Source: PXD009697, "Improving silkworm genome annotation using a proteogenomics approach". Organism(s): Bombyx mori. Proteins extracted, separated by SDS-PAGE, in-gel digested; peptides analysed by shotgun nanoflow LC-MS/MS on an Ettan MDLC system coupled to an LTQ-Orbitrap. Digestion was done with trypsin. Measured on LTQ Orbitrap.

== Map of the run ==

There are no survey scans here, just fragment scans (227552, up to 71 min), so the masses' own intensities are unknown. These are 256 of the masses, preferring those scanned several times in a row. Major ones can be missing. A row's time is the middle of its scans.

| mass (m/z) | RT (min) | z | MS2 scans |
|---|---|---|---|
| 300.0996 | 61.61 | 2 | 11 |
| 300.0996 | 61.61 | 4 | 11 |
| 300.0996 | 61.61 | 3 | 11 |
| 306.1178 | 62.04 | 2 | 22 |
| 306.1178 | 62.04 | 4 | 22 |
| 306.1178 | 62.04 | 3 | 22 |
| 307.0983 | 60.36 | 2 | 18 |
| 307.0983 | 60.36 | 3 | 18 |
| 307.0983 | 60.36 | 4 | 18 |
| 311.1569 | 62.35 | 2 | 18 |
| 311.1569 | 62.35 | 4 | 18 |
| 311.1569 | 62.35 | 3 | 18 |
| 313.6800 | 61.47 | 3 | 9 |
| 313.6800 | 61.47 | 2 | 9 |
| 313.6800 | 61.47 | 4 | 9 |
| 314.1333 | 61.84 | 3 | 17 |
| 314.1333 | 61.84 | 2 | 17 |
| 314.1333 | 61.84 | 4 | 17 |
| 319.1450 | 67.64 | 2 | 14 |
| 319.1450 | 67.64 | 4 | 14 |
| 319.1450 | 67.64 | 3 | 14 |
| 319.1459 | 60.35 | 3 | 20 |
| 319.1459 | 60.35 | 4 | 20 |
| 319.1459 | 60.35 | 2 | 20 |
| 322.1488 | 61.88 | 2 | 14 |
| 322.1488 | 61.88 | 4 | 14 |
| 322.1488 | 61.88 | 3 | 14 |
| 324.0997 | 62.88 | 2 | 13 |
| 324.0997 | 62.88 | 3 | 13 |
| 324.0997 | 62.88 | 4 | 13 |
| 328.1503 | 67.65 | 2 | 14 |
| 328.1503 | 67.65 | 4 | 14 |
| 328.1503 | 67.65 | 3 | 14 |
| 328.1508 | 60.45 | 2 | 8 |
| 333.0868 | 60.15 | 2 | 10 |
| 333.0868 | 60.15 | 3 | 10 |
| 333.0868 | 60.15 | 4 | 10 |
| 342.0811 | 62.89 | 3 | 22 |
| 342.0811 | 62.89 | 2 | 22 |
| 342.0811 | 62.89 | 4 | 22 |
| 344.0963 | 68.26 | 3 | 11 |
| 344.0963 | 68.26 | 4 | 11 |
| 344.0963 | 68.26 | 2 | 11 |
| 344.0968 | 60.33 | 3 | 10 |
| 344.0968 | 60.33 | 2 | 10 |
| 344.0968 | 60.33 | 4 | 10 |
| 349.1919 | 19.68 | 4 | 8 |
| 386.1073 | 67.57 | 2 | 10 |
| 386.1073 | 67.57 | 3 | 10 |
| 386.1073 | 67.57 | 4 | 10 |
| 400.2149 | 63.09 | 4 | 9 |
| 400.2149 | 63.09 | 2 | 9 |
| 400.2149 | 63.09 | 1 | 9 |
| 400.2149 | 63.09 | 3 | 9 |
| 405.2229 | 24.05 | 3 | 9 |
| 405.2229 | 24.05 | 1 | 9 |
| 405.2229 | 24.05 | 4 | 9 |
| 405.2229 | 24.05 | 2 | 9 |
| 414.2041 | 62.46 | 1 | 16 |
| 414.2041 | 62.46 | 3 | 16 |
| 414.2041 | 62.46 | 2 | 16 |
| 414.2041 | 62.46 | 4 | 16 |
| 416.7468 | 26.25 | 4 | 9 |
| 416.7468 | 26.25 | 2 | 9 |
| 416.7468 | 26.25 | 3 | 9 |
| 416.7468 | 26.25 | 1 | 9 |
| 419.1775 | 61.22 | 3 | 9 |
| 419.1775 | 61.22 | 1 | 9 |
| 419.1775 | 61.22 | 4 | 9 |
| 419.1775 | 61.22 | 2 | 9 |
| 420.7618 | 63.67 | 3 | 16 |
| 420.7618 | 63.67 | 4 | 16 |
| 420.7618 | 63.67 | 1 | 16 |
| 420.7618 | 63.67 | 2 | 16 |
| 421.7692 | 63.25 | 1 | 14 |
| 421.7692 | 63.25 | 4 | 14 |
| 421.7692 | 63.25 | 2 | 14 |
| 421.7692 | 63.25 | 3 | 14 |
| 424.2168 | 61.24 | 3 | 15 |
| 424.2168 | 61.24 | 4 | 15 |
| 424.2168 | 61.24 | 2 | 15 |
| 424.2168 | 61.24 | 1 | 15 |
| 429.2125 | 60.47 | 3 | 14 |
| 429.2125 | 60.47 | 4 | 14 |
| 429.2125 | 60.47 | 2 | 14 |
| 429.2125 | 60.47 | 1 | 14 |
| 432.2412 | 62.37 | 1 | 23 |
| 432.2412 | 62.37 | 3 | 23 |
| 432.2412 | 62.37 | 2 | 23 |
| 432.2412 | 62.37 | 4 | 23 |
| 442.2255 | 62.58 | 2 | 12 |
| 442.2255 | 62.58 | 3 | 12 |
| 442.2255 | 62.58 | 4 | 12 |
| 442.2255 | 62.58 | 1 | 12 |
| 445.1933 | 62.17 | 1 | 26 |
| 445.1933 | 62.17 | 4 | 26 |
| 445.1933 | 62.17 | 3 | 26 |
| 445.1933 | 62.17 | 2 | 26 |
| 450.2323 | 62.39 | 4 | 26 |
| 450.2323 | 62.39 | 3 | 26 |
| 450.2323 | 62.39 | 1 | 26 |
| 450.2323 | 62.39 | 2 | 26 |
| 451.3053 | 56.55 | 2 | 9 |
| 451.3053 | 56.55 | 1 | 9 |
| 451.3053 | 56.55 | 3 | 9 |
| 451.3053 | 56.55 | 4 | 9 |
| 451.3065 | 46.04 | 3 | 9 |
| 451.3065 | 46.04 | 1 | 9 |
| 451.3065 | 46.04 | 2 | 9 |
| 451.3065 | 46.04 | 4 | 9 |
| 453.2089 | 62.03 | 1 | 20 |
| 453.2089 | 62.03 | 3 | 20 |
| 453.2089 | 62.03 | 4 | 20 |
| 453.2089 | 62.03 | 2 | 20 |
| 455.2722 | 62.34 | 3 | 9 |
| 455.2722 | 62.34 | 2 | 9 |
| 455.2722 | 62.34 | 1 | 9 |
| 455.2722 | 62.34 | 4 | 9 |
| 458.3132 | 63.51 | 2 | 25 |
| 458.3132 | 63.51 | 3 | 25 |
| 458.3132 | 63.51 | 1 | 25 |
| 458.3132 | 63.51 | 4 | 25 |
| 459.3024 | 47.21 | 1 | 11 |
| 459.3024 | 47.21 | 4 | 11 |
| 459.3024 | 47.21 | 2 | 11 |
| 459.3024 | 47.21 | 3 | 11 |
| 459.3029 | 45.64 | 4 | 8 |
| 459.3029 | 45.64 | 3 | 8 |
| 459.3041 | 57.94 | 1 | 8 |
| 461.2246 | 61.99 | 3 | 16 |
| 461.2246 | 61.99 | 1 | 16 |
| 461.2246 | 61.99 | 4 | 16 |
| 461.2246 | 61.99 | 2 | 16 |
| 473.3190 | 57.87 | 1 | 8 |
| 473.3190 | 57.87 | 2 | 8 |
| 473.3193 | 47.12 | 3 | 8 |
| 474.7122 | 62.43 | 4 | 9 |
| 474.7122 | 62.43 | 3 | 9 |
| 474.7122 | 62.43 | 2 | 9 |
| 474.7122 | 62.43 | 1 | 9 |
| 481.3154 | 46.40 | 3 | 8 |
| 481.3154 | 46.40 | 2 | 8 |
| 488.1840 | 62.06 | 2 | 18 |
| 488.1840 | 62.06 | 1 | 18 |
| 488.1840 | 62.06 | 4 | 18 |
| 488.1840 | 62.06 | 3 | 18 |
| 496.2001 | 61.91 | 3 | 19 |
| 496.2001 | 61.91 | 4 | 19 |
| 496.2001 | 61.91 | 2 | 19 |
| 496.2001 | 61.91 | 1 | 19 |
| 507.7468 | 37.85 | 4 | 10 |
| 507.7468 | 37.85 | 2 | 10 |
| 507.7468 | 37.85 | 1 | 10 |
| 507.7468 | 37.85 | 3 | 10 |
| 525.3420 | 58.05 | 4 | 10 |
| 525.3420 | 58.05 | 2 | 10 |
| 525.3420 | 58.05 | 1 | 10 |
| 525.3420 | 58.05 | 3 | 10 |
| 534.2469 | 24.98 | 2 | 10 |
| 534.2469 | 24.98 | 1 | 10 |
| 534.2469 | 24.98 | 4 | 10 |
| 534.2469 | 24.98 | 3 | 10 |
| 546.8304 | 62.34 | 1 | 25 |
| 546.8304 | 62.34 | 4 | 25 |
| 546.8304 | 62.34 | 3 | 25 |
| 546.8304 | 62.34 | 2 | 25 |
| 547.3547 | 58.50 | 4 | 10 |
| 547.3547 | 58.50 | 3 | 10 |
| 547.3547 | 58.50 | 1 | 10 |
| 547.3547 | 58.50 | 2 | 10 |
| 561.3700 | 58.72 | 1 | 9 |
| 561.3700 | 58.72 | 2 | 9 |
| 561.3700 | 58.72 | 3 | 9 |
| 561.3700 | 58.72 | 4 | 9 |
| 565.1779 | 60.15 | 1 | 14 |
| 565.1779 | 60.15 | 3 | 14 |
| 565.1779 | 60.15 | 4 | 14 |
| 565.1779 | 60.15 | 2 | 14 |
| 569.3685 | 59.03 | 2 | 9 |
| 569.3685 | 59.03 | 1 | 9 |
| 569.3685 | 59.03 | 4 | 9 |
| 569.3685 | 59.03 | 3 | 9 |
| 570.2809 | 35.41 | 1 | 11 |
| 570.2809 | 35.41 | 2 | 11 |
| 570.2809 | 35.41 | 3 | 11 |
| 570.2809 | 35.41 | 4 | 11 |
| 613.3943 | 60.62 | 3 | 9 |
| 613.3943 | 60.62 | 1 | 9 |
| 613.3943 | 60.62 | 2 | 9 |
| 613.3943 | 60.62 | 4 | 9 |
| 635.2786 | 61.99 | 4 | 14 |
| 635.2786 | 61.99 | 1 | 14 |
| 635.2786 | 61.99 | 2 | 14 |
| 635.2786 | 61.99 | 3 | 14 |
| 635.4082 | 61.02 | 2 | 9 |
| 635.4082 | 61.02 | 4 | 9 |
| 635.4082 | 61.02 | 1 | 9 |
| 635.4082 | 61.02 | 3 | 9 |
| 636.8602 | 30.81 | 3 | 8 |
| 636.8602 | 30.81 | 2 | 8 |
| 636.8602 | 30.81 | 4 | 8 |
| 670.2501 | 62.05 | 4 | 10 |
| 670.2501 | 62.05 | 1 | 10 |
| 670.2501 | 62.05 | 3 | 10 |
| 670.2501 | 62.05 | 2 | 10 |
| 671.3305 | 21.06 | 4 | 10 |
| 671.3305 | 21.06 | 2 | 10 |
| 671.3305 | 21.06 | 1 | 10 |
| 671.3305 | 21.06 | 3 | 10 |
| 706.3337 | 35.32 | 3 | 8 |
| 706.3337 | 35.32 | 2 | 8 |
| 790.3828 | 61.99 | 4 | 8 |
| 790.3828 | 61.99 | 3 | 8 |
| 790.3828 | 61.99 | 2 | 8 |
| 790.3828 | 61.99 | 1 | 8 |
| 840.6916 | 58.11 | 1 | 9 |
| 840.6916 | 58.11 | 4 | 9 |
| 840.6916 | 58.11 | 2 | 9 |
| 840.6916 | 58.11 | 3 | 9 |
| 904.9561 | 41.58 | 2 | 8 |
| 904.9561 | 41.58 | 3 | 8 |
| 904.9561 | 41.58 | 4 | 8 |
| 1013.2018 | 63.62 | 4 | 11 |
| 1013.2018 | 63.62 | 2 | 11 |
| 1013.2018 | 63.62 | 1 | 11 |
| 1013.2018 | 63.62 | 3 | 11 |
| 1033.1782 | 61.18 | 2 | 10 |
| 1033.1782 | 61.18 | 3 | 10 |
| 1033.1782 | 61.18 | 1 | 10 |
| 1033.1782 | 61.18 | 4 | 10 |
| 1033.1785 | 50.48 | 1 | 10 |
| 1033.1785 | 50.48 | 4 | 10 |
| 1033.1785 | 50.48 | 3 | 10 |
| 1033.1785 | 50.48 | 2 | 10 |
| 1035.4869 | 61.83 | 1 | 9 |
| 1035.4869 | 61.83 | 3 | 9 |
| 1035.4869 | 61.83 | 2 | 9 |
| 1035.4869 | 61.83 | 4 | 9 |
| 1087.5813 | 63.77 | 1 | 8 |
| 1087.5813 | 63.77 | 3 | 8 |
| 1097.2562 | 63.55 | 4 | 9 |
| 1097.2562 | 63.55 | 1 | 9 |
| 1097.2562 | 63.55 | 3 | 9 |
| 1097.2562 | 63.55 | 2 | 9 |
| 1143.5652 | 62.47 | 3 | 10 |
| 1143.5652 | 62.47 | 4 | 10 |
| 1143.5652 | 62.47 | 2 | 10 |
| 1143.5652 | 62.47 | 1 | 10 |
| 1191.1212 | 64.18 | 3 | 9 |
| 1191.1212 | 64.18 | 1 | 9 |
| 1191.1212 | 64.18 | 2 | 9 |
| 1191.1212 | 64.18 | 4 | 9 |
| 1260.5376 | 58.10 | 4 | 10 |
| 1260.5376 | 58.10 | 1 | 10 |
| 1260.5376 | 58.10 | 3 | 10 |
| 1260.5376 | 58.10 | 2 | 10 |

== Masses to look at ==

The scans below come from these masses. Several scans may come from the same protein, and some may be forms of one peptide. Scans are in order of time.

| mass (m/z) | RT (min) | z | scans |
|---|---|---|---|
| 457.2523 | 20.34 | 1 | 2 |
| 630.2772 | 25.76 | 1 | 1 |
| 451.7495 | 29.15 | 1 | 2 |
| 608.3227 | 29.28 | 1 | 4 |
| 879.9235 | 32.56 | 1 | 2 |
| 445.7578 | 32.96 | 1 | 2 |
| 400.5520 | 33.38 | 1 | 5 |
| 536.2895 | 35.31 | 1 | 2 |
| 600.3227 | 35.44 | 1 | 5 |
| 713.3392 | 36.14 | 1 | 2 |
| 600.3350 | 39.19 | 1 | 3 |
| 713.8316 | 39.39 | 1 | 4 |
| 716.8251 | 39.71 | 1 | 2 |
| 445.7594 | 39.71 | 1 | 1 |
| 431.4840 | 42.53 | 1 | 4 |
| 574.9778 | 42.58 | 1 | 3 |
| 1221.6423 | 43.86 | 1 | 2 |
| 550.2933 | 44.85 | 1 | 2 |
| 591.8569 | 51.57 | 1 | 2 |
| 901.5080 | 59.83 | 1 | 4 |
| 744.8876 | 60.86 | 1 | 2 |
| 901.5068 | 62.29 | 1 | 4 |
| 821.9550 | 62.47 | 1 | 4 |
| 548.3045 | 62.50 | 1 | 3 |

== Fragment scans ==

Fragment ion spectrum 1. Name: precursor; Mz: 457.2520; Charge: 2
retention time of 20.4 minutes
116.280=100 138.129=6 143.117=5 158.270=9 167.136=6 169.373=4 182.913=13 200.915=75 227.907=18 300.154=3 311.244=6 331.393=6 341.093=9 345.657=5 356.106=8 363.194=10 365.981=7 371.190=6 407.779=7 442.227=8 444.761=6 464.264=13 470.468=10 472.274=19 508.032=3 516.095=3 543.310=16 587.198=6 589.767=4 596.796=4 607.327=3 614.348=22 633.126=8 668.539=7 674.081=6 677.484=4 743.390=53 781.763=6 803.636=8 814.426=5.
Leading candidate: VAEAAPLDK, probability 99%
From: S-(hydroxymethyl)glutathione dehydrogenase (733095, A0A8R2QUW6)
Annotated peaks: a2 at 143.117, b3 at 300.154, y7-H2O++ at 363.194, b4 at 371.190, b5 at 442.227, y4 at 472.274, y5 at 543.310, y6 at 614.348, y7 at 743.390, y8 at 814.426

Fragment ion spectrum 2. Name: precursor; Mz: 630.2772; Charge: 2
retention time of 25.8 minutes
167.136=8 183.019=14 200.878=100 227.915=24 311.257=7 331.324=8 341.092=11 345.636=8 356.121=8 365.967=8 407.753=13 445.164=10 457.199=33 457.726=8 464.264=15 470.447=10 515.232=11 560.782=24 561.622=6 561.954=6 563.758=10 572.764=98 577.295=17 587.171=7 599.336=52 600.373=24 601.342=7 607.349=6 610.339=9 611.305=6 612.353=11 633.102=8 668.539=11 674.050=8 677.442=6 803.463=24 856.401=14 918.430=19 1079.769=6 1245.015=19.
Leading candidate: N[Deamidated]PEDSDFHGIK, probability 25%; or something else, probability 75%
From: Protein BCCIP homolog (A0A8R2R614), if the peptide is right
Annotated peaks: y9-H2O++ at 515.232, y10-H2O++ at 563.758, y10++ at 572.764, y5 at 601.342, y8 at 918.430

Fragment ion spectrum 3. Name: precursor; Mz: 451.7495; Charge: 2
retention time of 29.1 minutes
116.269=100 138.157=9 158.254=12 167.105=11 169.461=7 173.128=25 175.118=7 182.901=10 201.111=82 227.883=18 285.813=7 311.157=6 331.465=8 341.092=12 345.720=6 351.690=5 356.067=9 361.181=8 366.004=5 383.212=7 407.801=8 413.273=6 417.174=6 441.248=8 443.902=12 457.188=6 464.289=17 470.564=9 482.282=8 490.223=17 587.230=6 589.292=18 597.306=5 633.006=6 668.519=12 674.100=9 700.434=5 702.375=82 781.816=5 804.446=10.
Leading candidate: TVLVQ[Deamidated]GQ[Deamidated]R, probability 99%
From: Large ribosomal subunit protein eL18 (RpL18, Q5UAS1)
Annotated peaks: a2 at 173.128, y1 at 175.118, y6++ at 351.690, y3 at 361.181, b4 at 413.273, y4 at 490.223, y5 at 589.292, y6 at 702.375

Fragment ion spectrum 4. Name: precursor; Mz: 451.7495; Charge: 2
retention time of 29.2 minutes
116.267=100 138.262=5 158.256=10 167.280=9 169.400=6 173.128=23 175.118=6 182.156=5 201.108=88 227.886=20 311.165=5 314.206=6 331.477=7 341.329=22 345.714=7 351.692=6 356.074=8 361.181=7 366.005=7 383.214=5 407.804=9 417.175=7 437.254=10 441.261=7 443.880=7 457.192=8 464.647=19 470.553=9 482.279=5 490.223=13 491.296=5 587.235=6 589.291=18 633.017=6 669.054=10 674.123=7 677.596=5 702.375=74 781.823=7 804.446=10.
Same precursor as scan 3 and at about the same time. The peaks in common include scan 3's y1, y3, y4, y5, y6 and y6++.
Leading candidate: TVLVQ[Deamidated]GQ[Deamidated]R, probability 99%
From: Large ribosomal subunit protein eL18 (RpL18, Q5UAS1)
Annotated peaks: a2 at 173.128, y1 at 175.118, b3 at 314.206, y6++ at 351.692, y3 at 361.181, y4 at 490.223, y5 at 589.291, y6 at 702.375

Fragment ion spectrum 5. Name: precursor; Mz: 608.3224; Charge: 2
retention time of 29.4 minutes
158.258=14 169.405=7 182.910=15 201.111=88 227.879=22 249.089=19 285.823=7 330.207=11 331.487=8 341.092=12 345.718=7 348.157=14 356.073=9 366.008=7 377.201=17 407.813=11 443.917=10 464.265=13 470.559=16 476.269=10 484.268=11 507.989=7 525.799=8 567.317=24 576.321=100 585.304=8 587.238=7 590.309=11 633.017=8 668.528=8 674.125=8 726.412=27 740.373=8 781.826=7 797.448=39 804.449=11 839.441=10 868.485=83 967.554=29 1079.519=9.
Leading candidate: M[Oxidation]TVAALHVTEK, probability 99%
From: Large ribosomal subunit protein eL18 (RpL18, Q5UAS1)
Annotated peaks: b2 at 249.089, b3 at 348.157, y3 at 377.201, y4 at 476.269, y10-H2O++ at 525.799, p-CH4SO++ at 576.321, b6-H2O at 585.304, y6 at 726.412, b7 at 740.373, y7 at 797.448, b8 at 839.441, y8 at 868.485, y9 at 967.554

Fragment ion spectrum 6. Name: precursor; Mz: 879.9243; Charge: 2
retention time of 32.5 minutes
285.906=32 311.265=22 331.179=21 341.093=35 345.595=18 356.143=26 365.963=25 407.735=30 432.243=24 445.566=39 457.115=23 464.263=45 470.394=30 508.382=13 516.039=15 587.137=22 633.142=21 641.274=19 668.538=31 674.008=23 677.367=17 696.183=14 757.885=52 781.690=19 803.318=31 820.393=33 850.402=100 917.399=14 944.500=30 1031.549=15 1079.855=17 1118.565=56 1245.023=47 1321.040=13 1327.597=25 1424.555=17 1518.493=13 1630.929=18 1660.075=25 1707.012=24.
Leading candidate: N[Deamidated]EPEAVSSPTATAAPSTK, probability 80%; or something else, probability 20%
From: Eukaryotic translation initiation factor 5 (733088, Q0ZB74), if the peptide is right
Annotated peaks: internal EPE at 356.143, y4 at 432.243, b6 at 641.274, y16++ at 757.885, y10 at 944.500, y12 at 1118.565, b14 at 1327.597

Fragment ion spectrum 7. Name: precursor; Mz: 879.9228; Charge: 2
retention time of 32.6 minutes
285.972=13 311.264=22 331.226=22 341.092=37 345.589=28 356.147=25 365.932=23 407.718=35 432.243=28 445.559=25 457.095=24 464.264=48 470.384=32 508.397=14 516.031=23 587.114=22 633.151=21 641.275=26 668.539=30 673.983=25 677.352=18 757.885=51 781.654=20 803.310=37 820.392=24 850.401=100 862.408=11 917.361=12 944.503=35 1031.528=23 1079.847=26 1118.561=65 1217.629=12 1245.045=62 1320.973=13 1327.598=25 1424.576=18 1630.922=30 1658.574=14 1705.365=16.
Leading candidate: N[Deamidated]EPEAVSSPTATAAPSTK, probability 85%; or something else, probability 15%
From: Eukaryotic translation initiation factor 5 (733088, Q0ZB74)
Annotated peaks: y4 at 432.243, b6 at 641.275, y16++ at 757.885, y10 at 944.503, y11 at 1031.528, y12 at 1118.561, y13 at 1217.629, b14 at 1327.598

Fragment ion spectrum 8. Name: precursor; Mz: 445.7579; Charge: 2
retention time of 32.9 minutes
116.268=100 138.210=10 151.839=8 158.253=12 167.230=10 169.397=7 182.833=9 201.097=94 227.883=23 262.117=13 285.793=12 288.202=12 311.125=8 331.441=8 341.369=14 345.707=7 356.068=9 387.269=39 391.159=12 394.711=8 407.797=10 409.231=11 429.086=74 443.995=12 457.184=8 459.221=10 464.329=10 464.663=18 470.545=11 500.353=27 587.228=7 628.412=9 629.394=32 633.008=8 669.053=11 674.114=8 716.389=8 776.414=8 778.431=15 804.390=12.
Leading candidate: FNQ[Deamidated]IVLR, probability 98%
From: Large ribosomal subunit protein eL18 (RpL18, Q5UAS1)
Annotated peaks: b2 at 262.117, y2 at 288.202, y3 at 387.269, b3 at 391.159, y4 at 500.353, y5 at 629.394, b6 at 716.389

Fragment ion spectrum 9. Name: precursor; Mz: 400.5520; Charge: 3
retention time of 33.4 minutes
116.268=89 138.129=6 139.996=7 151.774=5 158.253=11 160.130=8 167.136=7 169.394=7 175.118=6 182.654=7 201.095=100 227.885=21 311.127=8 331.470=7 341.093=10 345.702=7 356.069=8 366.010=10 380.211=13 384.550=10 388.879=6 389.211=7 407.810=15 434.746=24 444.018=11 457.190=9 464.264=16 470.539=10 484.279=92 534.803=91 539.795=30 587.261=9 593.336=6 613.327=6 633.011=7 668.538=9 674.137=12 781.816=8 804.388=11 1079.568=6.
Leading candidate: MTVAALHVTEK, probability 90%
From: Large ribosomal subunit protein eL18 (RpL18, Q5UAS1)
Annotated peaks: y8++ at 434.746, y9++ at 484.279, y10++ at 534.803, y5 at 613.327

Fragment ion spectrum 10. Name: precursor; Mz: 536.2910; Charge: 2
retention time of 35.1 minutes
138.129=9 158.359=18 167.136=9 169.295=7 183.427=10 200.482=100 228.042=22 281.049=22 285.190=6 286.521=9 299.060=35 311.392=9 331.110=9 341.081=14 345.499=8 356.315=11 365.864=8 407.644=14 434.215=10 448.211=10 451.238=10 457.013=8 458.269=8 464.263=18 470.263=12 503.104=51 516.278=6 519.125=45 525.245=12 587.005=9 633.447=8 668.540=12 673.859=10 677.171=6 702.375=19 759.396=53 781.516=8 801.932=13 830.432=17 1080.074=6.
Leading candidate: LGAAGGEDIIR, probability 90%
From: Microvitellogenin-like (A0A8R2DNQ6)
Annotated peaks: y9++ at 451.238, y6 at 702.375, y7 at 759.396, y8 at 830.432

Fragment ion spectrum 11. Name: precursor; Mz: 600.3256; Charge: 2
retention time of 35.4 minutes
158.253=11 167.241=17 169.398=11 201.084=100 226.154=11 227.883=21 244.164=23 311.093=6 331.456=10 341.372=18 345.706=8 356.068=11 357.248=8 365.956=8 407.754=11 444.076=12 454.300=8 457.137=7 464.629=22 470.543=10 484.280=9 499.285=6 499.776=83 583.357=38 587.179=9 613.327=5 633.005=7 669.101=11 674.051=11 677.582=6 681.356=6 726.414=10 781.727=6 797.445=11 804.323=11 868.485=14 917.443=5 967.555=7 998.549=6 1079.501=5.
Relative to scan 5, this peptide measures about 15.99 Da lighter. Recurring here: that scan's y6, y7, y8 and y9.
Leading candidate: MTVAALHVTEK, probability 90%
From: Large ribosomal subunit protein eL18 (RpL18, Q5UAS1)
Annotated peaks: y9++ at 484.280, y5 at 613.327, y6 at 726.414, y7 at 797.445, y8 at 868.485, y9 at 967.555

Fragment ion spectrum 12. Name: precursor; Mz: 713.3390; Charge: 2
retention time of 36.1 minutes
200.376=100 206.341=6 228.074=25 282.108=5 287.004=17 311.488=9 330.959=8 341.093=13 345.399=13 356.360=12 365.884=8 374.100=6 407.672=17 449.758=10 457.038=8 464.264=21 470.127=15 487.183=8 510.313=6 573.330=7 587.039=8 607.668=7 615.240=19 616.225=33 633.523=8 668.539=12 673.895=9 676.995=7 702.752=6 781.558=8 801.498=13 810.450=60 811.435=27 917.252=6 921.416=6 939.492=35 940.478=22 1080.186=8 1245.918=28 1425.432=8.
Leading candidate: N[+0.9840]PC[+58.0055]IQPPLVC[+58.0055]PK, probability 45%; or something else, probability 55%
From: CP8 (692636, Q6TUD0), if the peptide is right
Annotated peaks: b3 at 374.100, b4 at 487.183, b5 at 615.240, y7 at 811.435, y8 at 939.492

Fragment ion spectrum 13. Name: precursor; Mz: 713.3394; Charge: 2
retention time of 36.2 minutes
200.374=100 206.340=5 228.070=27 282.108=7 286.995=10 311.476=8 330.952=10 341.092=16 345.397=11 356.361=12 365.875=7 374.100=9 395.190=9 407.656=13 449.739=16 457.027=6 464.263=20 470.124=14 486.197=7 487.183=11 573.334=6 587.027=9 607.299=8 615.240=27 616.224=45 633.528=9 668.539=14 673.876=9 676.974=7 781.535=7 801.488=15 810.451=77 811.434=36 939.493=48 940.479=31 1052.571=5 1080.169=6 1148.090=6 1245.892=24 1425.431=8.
Leading candidate: N[+0.9840]PC[+58.0055]IQPPLVC[+58.0055]PK, probability 70%; or something else, probability 30%
From: CP8 (692636, Q6TUD0), if the peptide is right
Annotated peaks: b3 at 374.100, b4 at 487.183, y10++ at 607.299, b5 at 615.240, y7 at 811.434, y8 at 939.493, y9 at 1052.571

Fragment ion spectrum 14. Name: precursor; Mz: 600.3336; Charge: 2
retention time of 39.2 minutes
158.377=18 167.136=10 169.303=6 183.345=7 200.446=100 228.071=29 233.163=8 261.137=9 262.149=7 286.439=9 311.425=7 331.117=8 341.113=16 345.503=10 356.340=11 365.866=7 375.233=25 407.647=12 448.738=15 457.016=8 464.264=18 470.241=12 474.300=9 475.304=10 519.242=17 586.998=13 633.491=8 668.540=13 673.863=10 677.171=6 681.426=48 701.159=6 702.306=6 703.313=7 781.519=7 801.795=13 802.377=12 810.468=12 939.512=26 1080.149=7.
Leading candidate: IFQ[Deamidated]EPAPGIVK, probability 45%; or something else, probability 55%
From: Chymotrypsin inhibitor CI-8A (Q967V9), if the peptide is right
Annotated peaks: a2 at 233.163, b4 at 519.242, y7 at 681.426, y8 at 810.468, y9 at 939.512

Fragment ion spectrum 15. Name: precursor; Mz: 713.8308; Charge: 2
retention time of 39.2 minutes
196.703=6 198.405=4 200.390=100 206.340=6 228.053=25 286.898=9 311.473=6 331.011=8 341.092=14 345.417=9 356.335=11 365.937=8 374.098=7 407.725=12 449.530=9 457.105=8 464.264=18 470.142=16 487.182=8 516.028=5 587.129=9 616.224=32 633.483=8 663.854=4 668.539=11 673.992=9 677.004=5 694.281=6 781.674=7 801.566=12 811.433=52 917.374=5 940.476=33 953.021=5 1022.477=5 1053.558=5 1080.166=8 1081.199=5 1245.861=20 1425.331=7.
Leading candidate: N[+0.9840]PC[+58.0055]IQ[+0.9840]PPLVC[+58.0055]PK, probability 70%; or something else, probability 30%
From: CP8 (692636, Q6TUD0), if the peptide is right
Annotated peaks: b3 at 374.098, b4 at 487.182, b5 at 616.224, y7 at 811.433, y8 at 940.476, b9 at 1022.477, y9 at 1053.558

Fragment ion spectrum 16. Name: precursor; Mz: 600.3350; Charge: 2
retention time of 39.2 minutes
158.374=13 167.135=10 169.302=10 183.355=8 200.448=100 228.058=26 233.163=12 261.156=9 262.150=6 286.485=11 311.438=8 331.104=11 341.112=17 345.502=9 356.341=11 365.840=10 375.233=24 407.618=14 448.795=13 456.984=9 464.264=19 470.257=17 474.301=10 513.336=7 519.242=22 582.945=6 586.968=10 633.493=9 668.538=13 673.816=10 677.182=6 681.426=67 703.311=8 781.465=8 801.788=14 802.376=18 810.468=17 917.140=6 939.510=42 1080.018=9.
Leading candidate: IFQ[Deamidated]EPAPGIVK, probability 60%; or something else, probability 40%
From: Chymotrypsin inhibitor CI-8A (Q967V9), if the peptide is right
Annotated peaks: a2 at 233.163, b2 at 261.156, y9++ at 470.257, y5 at 513.336, b4 at 519.242, y7 at 681.426, y8 at 810.468, y9 at 939.510

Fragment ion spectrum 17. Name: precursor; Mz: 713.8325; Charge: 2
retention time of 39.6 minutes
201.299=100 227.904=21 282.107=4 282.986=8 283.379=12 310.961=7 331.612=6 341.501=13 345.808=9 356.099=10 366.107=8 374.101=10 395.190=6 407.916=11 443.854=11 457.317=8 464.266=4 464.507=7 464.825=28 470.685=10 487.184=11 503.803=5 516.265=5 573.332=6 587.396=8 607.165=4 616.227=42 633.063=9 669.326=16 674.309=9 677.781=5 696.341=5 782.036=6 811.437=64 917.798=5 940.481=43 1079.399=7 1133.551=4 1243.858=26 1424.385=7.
Leading candidate: N[+0.9840]PC[+58.0055]IQ[+0.9840]PPLVC[+58.0055]PK, probability 45%; or something else, probability 55%
From: CP8 (692636, Q6TUD0), if the peptide is right
Annotated peaks: b3 at 374.101, b4 at 487.184, b5 at 616.227, y7 at 811.437, y8 at 940.481

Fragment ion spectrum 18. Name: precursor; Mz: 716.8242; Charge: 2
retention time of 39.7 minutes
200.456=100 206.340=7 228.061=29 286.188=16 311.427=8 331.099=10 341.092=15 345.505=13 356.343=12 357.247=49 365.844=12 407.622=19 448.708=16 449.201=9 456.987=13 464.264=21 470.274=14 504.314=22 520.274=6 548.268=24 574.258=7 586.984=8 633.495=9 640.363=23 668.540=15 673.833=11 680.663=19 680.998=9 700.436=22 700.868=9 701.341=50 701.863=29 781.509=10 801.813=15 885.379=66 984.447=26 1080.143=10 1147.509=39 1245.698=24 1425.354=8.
Leading candidate: DGIYVYDTETEK, probability 90%
From: Uncharacterized protein (A0A8R2QYI5)
Annotated peaks: b4 at 449.201, a5 at 520.274, b5 at 548.268, y9++ at 574.258, y7 at 885.379, y8 at 984.447, y9 at 1147.509

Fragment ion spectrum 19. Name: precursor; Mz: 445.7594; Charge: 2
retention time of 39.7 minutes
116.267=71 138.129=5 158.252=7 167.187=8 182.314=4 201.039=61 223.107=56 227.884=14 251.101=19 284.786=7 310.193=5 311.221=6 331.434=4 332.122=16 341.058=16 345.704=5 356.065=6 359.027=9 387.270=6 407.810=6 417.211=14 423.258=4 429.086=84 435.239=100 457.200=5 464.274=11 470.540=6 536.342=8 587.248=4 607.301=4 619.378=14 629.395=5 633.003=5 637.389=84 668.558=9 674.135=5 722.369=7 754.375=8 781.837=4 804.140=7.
Leading candidate: none found

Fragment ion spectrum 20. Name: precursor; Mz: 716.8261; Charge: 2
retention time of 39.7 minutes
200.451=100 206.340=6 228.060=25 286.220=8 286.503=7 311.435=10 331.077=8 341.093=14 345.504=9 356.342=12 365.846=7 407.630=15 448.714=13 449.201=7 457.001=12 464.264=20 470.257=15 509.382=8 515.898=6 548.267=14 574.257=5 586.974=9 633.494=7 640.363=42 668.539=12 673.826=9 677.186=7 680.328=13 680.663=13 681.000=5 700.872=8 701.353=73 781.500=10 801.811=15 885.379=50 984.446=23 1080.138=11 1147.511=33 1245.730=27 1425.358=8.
The same precursor as scan 18 and at about the same time. Recurring here: that scan's b4, b5, y7, y8, y9 and y9++.
Leading candidate: DGIYVYDTETEK, probability 90%
From: Uncharacterized protein (A0A8R2QYI5)
Annotated peaks: b4 at 449.201, b5 at 548.267, y9++ at 574.257, y7 at 885.379, y8 at 984.446, y9 at 1147.511

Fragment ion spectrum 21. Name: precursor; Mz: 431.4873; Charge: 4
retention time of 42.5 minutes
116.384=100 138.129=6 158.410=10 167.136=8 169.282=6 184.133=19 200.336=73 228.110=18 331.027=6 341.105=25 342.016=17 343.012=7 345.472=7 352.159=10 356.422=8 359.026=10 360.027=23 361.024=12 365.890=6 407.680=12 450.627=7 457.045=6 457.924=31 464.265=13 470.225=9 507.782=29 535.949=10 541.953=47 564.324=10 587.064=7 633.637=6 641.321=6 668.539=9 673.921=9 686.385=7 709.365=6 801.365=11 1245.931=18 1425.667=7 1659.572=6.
Leading candidate: VDHPFLFLILHEDK, probability 90%
From: Chymotrypsin inhibitor CI-8A (Q967V9)
Annotated peaks: b3 at 352.159, y11+++ at 457.924, y8++ at 507.782, y13+++ at 541.953, y9++ at 564.324, y5 at 641.321, y11++ at 686.385, b6 at 709.365

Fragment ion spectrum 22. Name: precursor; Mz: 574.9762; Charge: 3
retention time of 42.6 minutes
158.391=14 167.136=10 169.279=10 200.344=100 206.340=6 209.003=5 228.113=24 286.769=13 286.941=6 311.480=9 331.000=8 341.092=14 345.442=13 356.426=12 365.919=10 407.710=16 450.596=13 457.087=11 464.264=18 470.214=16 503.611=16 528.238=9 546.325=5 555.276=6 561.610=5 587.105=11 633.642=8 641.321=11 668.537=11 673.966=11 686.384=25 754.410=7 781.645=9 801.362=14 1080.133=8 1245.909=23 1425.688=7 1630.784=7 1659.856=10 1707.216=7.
Leading candidate: VDHPFLFLILHEDK, probability 90%
From: Chymotrypsin inhibitor CI-8A (Q967V9)
Annotated peaks: y12+++ at 503.611, y4 at 528.238, y5 at 641.321, y11++ at 686.384, y6 at 754.410

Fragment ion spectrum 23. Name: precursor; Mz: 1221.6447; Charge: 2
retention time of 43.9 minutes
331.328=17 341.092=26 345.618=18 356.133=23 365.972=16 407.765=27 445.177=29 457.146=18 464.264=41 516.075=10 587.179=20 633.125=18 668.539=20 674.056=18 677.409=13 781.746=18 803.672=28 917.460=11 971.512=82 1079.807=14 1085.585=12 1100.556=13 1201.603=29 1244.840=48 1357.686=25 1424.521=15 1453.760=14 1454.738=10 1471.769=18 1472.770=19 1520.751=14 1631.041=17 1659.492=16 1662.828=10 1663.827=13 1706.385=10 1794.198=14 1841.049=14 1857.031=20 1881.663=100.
Leading candidate: LIDEPLVAAYGVTEPGAGSDVAGIK, probability 90%
From: Medium-chain specific acyl-CoA dehydrogenase, mitochondrial (A0A8R2APE9)
Annotated peaks: y11 at 971.512, b10 at 1085.585, y12 at 1100.556, y13 at 1201.603, y15 at 1357.686, b14-H2O at 1453.760, b14 at 1471.769, b14 isotope at 1472.770, y16 at 1520.751, y18 at 1662.828, y18 isotope at 1663.827

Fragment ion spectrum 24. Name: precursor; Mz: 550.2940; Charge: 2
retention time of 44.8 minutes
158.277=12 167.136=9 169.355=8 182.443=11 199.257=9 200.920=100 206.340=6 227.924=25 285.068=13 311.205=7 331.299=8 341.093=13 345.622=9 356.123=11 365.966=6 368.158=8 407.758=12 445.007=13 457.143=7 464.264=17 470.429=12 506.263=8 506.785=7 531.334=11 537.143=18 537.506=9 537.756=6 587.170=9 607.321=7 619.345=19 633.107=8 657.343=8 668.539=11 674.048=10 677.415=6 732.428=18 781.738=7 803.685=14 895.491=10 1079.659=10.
Leading candidate: FGYLIDLMK, probability 90%
From: Protein BCCIP homolog (A0A8R2R614)
Annotated peaks: b3 at 368.158, y4 at 506.263, y5 at 619.345, y6 at 732.428, y7 at 895.491

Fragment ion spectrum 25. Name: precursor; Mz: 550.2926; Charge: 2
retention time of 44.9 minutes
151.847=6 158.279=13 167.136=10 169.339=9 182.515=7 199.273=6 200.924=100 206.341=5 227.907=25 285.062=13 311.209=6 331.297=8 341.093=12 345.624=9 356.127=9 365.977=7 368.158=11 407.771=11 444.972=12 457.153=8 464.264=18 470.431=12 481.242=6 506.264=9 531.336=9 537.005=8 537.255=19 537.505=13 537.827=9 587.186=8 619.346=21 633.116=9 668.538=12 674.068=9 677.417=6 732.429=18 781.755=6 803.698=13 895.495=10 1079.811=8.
The same precursor as scan 24 and at about the same time. The peaks in common include scan 24's b3, y4, y5, y6 and y7.
Leading candidate: FGYLIDLMK, probability 90%
From: Protein BCCIP homolog (A0A8R2R614)
Annotated peaks: b3 at 368.158, b4 at 481.242, y4 at 506.264, y5 at 619.346, y6 at 732.429, y7 at 895.495

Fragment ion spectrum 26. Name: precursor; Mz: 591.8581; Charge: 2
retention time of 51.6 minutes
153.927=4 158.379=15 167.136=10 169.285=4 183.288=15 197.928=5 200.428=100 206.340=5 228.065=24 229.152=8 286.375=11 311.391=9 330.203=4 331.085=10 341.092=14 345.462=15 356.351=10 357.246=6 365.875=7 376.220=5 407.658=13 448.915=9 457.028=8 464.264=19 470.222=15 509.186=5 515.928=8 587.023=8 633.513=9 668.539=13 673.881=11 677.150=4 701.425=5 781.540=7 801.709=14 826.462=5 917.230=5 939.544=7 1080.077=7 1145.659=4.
Leading candidate: no peptide assigned

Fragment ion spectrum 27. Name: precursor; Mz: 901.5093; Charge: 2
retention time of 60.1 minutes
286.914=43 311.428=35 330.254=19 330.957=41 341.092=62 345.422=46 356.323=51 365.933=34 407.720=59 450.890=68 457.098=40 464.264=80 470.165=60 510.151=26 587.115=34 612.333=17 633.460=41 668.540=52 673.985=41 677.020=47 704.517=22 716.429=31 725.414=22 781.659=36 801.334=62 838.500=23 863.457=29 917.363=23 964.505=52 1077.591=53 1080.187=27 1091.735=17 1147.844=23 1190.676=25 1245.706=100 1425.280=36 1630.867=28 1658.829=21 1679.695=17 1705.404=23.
Leading candidate: ILAAGGEILTFDQ[Deamidated]LALR, probability 80%; or something else, probability 20%
From: Large ribosomal subunit protein eL18 (RpL18, Q5UAS1), if the peptide is right
Annotated peaks: b7 at 612.333, b8 at 725.414, b9 at 838.500, y7 at 863.457, y8 at 964.505, y9 at 1077.591, y10 at 1190.676

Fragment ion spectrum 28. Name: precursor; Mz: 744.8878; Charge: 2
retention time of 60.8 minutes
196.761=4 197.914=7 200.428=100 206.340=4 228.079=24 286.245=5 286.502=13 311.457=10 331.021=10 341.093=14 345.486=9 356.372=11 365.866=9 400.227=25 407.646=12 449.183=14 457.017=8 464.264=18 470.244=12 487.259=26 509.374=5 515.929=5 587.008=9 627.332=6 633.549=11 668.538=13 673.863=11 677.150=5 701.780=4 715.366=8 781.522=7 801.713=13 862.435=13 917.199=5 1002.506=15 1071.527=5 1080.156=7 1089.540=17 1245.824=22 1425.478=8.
Leading candidate: GLLEDVFN[Deamidated]LSPAGR, probability 55%; or something else, probability 45%
From: Chymotrypsin inhibitor CI-8A (Q967V9), if the peptide is right
Annotated peaks: y4 at 400.227, y5 at 487.259, b6 at 627.332, y7 at 715.366, y8 at 862.435, b9 at 1002.506, b10-H2O at 1071.527, b10 at 1089.540

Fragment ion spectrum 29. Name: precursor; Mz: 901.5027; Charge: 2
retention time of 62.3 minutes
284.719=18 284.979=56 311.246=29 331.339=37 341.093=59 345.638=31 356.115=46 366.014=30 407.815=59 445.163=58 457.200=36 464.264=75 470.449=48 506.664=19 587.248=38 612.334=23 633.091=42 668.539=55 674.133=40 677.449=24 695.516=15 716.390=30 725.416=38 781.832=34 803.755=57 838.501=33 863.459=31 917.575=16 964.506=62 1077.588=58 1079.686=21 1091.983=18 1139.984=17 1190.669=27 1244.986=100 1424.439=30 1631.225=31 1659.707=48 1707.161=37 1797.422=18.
Leading candidate: ILAAGGEILTFDQ[Deamidated]LALR, probability 80%; or something else, probability 20%
From: Large ribosomal subunit protein eL18 (RpL18, Q5UAS1), if the peptide is right
Annotated peaks: b7 at 612.334, y6 at 716.390, b8 at 725.416, b9 at 838.501, y7 at 863.459, y8 at 964.506, y9 at 1077.588, y10 at 1190.669

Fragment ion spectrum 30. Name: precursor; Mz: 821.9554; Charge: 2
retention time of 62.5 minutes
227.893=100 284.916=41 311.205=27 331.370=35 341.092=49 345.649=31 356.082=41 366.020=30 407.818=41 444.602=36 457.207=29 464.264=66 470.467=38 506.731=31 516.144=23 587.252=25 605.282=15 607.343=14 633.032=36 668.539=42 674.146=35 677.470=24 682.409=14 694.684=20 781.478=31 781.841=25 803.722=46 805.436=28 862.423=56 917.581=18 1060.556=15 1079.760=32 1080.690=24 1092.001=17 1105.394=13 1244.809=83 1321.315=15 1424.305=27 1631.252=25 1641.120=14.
Leading candidate: EGLIAVVVGTVTN[Deamidated]DVR, probability 35%; or something else, probability 65%
From: Large ribosomal subunit protein eL18 (RpL18, Q5UAS1), if the peptide is right
Annotated peaks: y5 at 605.282, b7 at 682.409, b8 at 781.478, y8 at 862.423, y10 at 1060.556

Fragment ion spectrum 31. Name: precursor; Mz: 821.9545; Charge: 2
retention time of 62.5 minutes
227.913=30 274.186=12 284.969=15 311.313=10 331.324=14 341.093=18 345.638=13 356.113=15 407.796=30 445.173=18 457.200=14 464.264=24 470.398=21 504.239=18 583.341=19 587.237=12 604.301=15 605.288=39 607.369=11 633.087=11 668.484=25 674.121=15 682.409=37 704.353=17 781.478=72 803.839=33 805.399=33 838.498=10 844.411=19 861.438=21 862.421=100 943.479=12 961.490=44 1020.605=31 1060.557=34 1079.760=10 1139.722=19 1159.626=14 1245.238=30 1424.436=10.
Leading candidate: EGLIAVVVGTVTN[Deamidated]DVR, probability 95%
From: Large ribosomal subunit protein eL18 (RpL18, Q5UAS1)
Annotated peaks: y2 at 274.186, y4 at 504.239, b6 at 583.341, y5 at 605.288, b7 at 682.409, y6 at 704.353, b8 at 781.478, y7 at 805.399, b9 at 838.498, y8-H2O at 844.411, y8 at 862.421, y9-H2O at 943.479, y9 at 961.490, b11-H2O at 1020.605, y10 at 1060.557, y11 at 1159.626

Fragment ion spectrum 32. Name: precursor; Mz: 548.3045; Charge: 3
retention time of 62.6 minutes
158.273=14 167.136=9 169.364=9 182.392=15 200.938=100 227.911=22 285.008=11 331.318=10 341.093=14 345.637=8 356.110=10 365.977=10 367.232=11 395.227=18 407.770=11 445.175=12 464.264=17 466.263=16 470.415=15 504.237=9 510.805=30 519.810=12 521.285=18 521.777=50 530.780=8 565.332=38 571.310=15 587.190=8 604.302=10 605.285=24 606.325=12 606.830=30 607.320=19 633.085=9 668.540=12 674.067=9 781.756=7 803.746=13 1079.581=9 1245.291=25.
Leading candidate: EGLIAVVVGTVTN[Deamidated]DVR, probability 55%; or something else, probability 45%
From: Large ribosomal subunit protein eL18 (RpL18, Q5UAS1), if the peptide is right
Annotated peaks: b4-H2O at 395.227, b5-H2O at 466.263, y4 at 504.237, y10-H2O++ at 521.777, y10++ at 530.780, b6-H2O at 565.332, y11-H2O++ at 571.310, y5 at 605.285, y12-H2O++ at 606.830, y12-NH3++ at 607.320

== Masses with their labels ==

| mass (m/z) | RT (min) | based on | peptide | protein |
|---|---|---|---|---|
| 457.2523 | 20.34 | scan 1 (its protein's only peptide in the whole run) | VAEAAPLDK | S-(hydroxymethyl)glutathione dehydrogenase (A0A8R2QUW6) (rests on one peptide) |
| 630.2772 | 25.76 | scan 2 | N[Deamidated]PEDSDFHGIK (only a guess) | Protein BCCIP homolog (A0A8R2R614), if the peptide is right |
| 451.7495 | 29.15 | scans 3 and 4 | TVLVQ[Deamidated]GQ[Deamidated]R | RpL18 |
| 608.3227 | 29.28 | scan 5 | M[Oxidation]TVAALHVTEK | RpL18 |
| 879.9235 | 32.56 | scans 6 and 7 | N[Deamidated]EPEAVSSPTATAAPSTK | Eukaryotic translation initiation factor 5 (Q0ZB74) |
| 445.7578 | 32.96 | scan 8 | FNQ[Deamidated]IVLR | RpL18 |
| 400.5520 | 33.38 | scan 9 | MTVAALHVTEK | RpL18 |
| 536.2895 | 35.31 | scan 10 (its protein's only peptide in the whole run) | LGAAGGEDIIR | Microvitellogenin-like (A0A8R2DNQ6) (rests on one peptide) |
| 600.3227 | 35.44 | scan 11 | MTVAALHVTEK | RpL18 |
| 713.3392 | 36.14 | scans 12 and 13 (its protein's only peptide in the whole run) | N[+0.9840]PC[+58.0055]IQPPLVC[+58.0055]PK (uncertain) | CP8 (Q6TUD0), if the peptide is right (rests on one peptide) |
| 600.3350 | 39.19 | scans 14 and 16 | IFQ[Deamidated]EPAPGIVK (uncertain) | Chymotrypsin inhibitor CI-8A (Q967V9), if the peptide is right |
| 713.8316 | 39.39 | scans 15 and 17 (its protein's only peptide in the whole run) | N[+0.9840]PC[+58.0055]IQ[+0.9840]PPLVC[+58.0055]PK (uncertain) | CP8 (Q6TUD0), if the peptide is right (rests on one peptide) |
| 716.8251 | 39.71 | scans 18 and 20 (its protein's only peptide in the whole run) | DGIYVYDTETEK | Uncharacterized protein (A0A8R2QYI5) (rests on one peptide) |
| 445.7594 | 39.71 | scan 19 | unknown | - |
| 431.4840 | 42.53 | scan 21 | VDHPFLFLILHEDK | Chymotrypsin inhibitor CI-8A (Q967V9) |
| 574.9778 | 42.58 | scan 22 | VDHPFLFLILHEDK | Chymotrypsin inhibitor CI-8A (Q967V9) |
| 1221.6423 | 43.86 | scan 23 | LIDEPLVAAYGVTEPGAGSDVAGIK | Medium-chain specific acyl-CoA dehydrogenase, mitochondrial (A0A8R2APE9) |
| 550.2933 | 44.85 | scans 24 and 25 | FGYLIDLMK | Protein BCCIP homolog (A0A8R2R614) |
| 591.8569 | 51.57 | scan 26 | unknown | - |
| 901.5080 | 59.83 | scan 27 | ILAAGGEILTFDQ[Deamidated]LALR (uncertain) | RpL18, if the peptide is right |
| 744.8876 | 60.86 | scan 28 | GLLEDVFN[Deamidated]LSPAGR (uncertain) | Chymotrypsin inhibitor CI-8A (Q967V9), if the peptide is right |
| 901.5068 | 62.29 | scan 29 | ILAAGGEILTFDQ[Deamidated]LALR (uncertain) | RpL18, if the peptide is right |
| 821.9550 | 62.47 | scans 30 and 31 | EGLIAVVVGTVTN[Deamidated]DVR | RpL18 |
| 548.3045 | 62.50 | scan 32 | EGLIAVVVGTVTN[Deamidated]DVR (uncertain) | RpL18, if the peptide is right |

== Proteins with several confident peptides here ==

- Scans 3, 4, 5, 8, 9, 11 and 31: 4 peptides of Large ribosomal subunit protein eL18 (RpL18, Q5UAS1). These scans cover residues 43-49, 76-91, 98-108 and 136-143 of its 183 residues. Scans 27, 29, 30 and 32 may belong here too.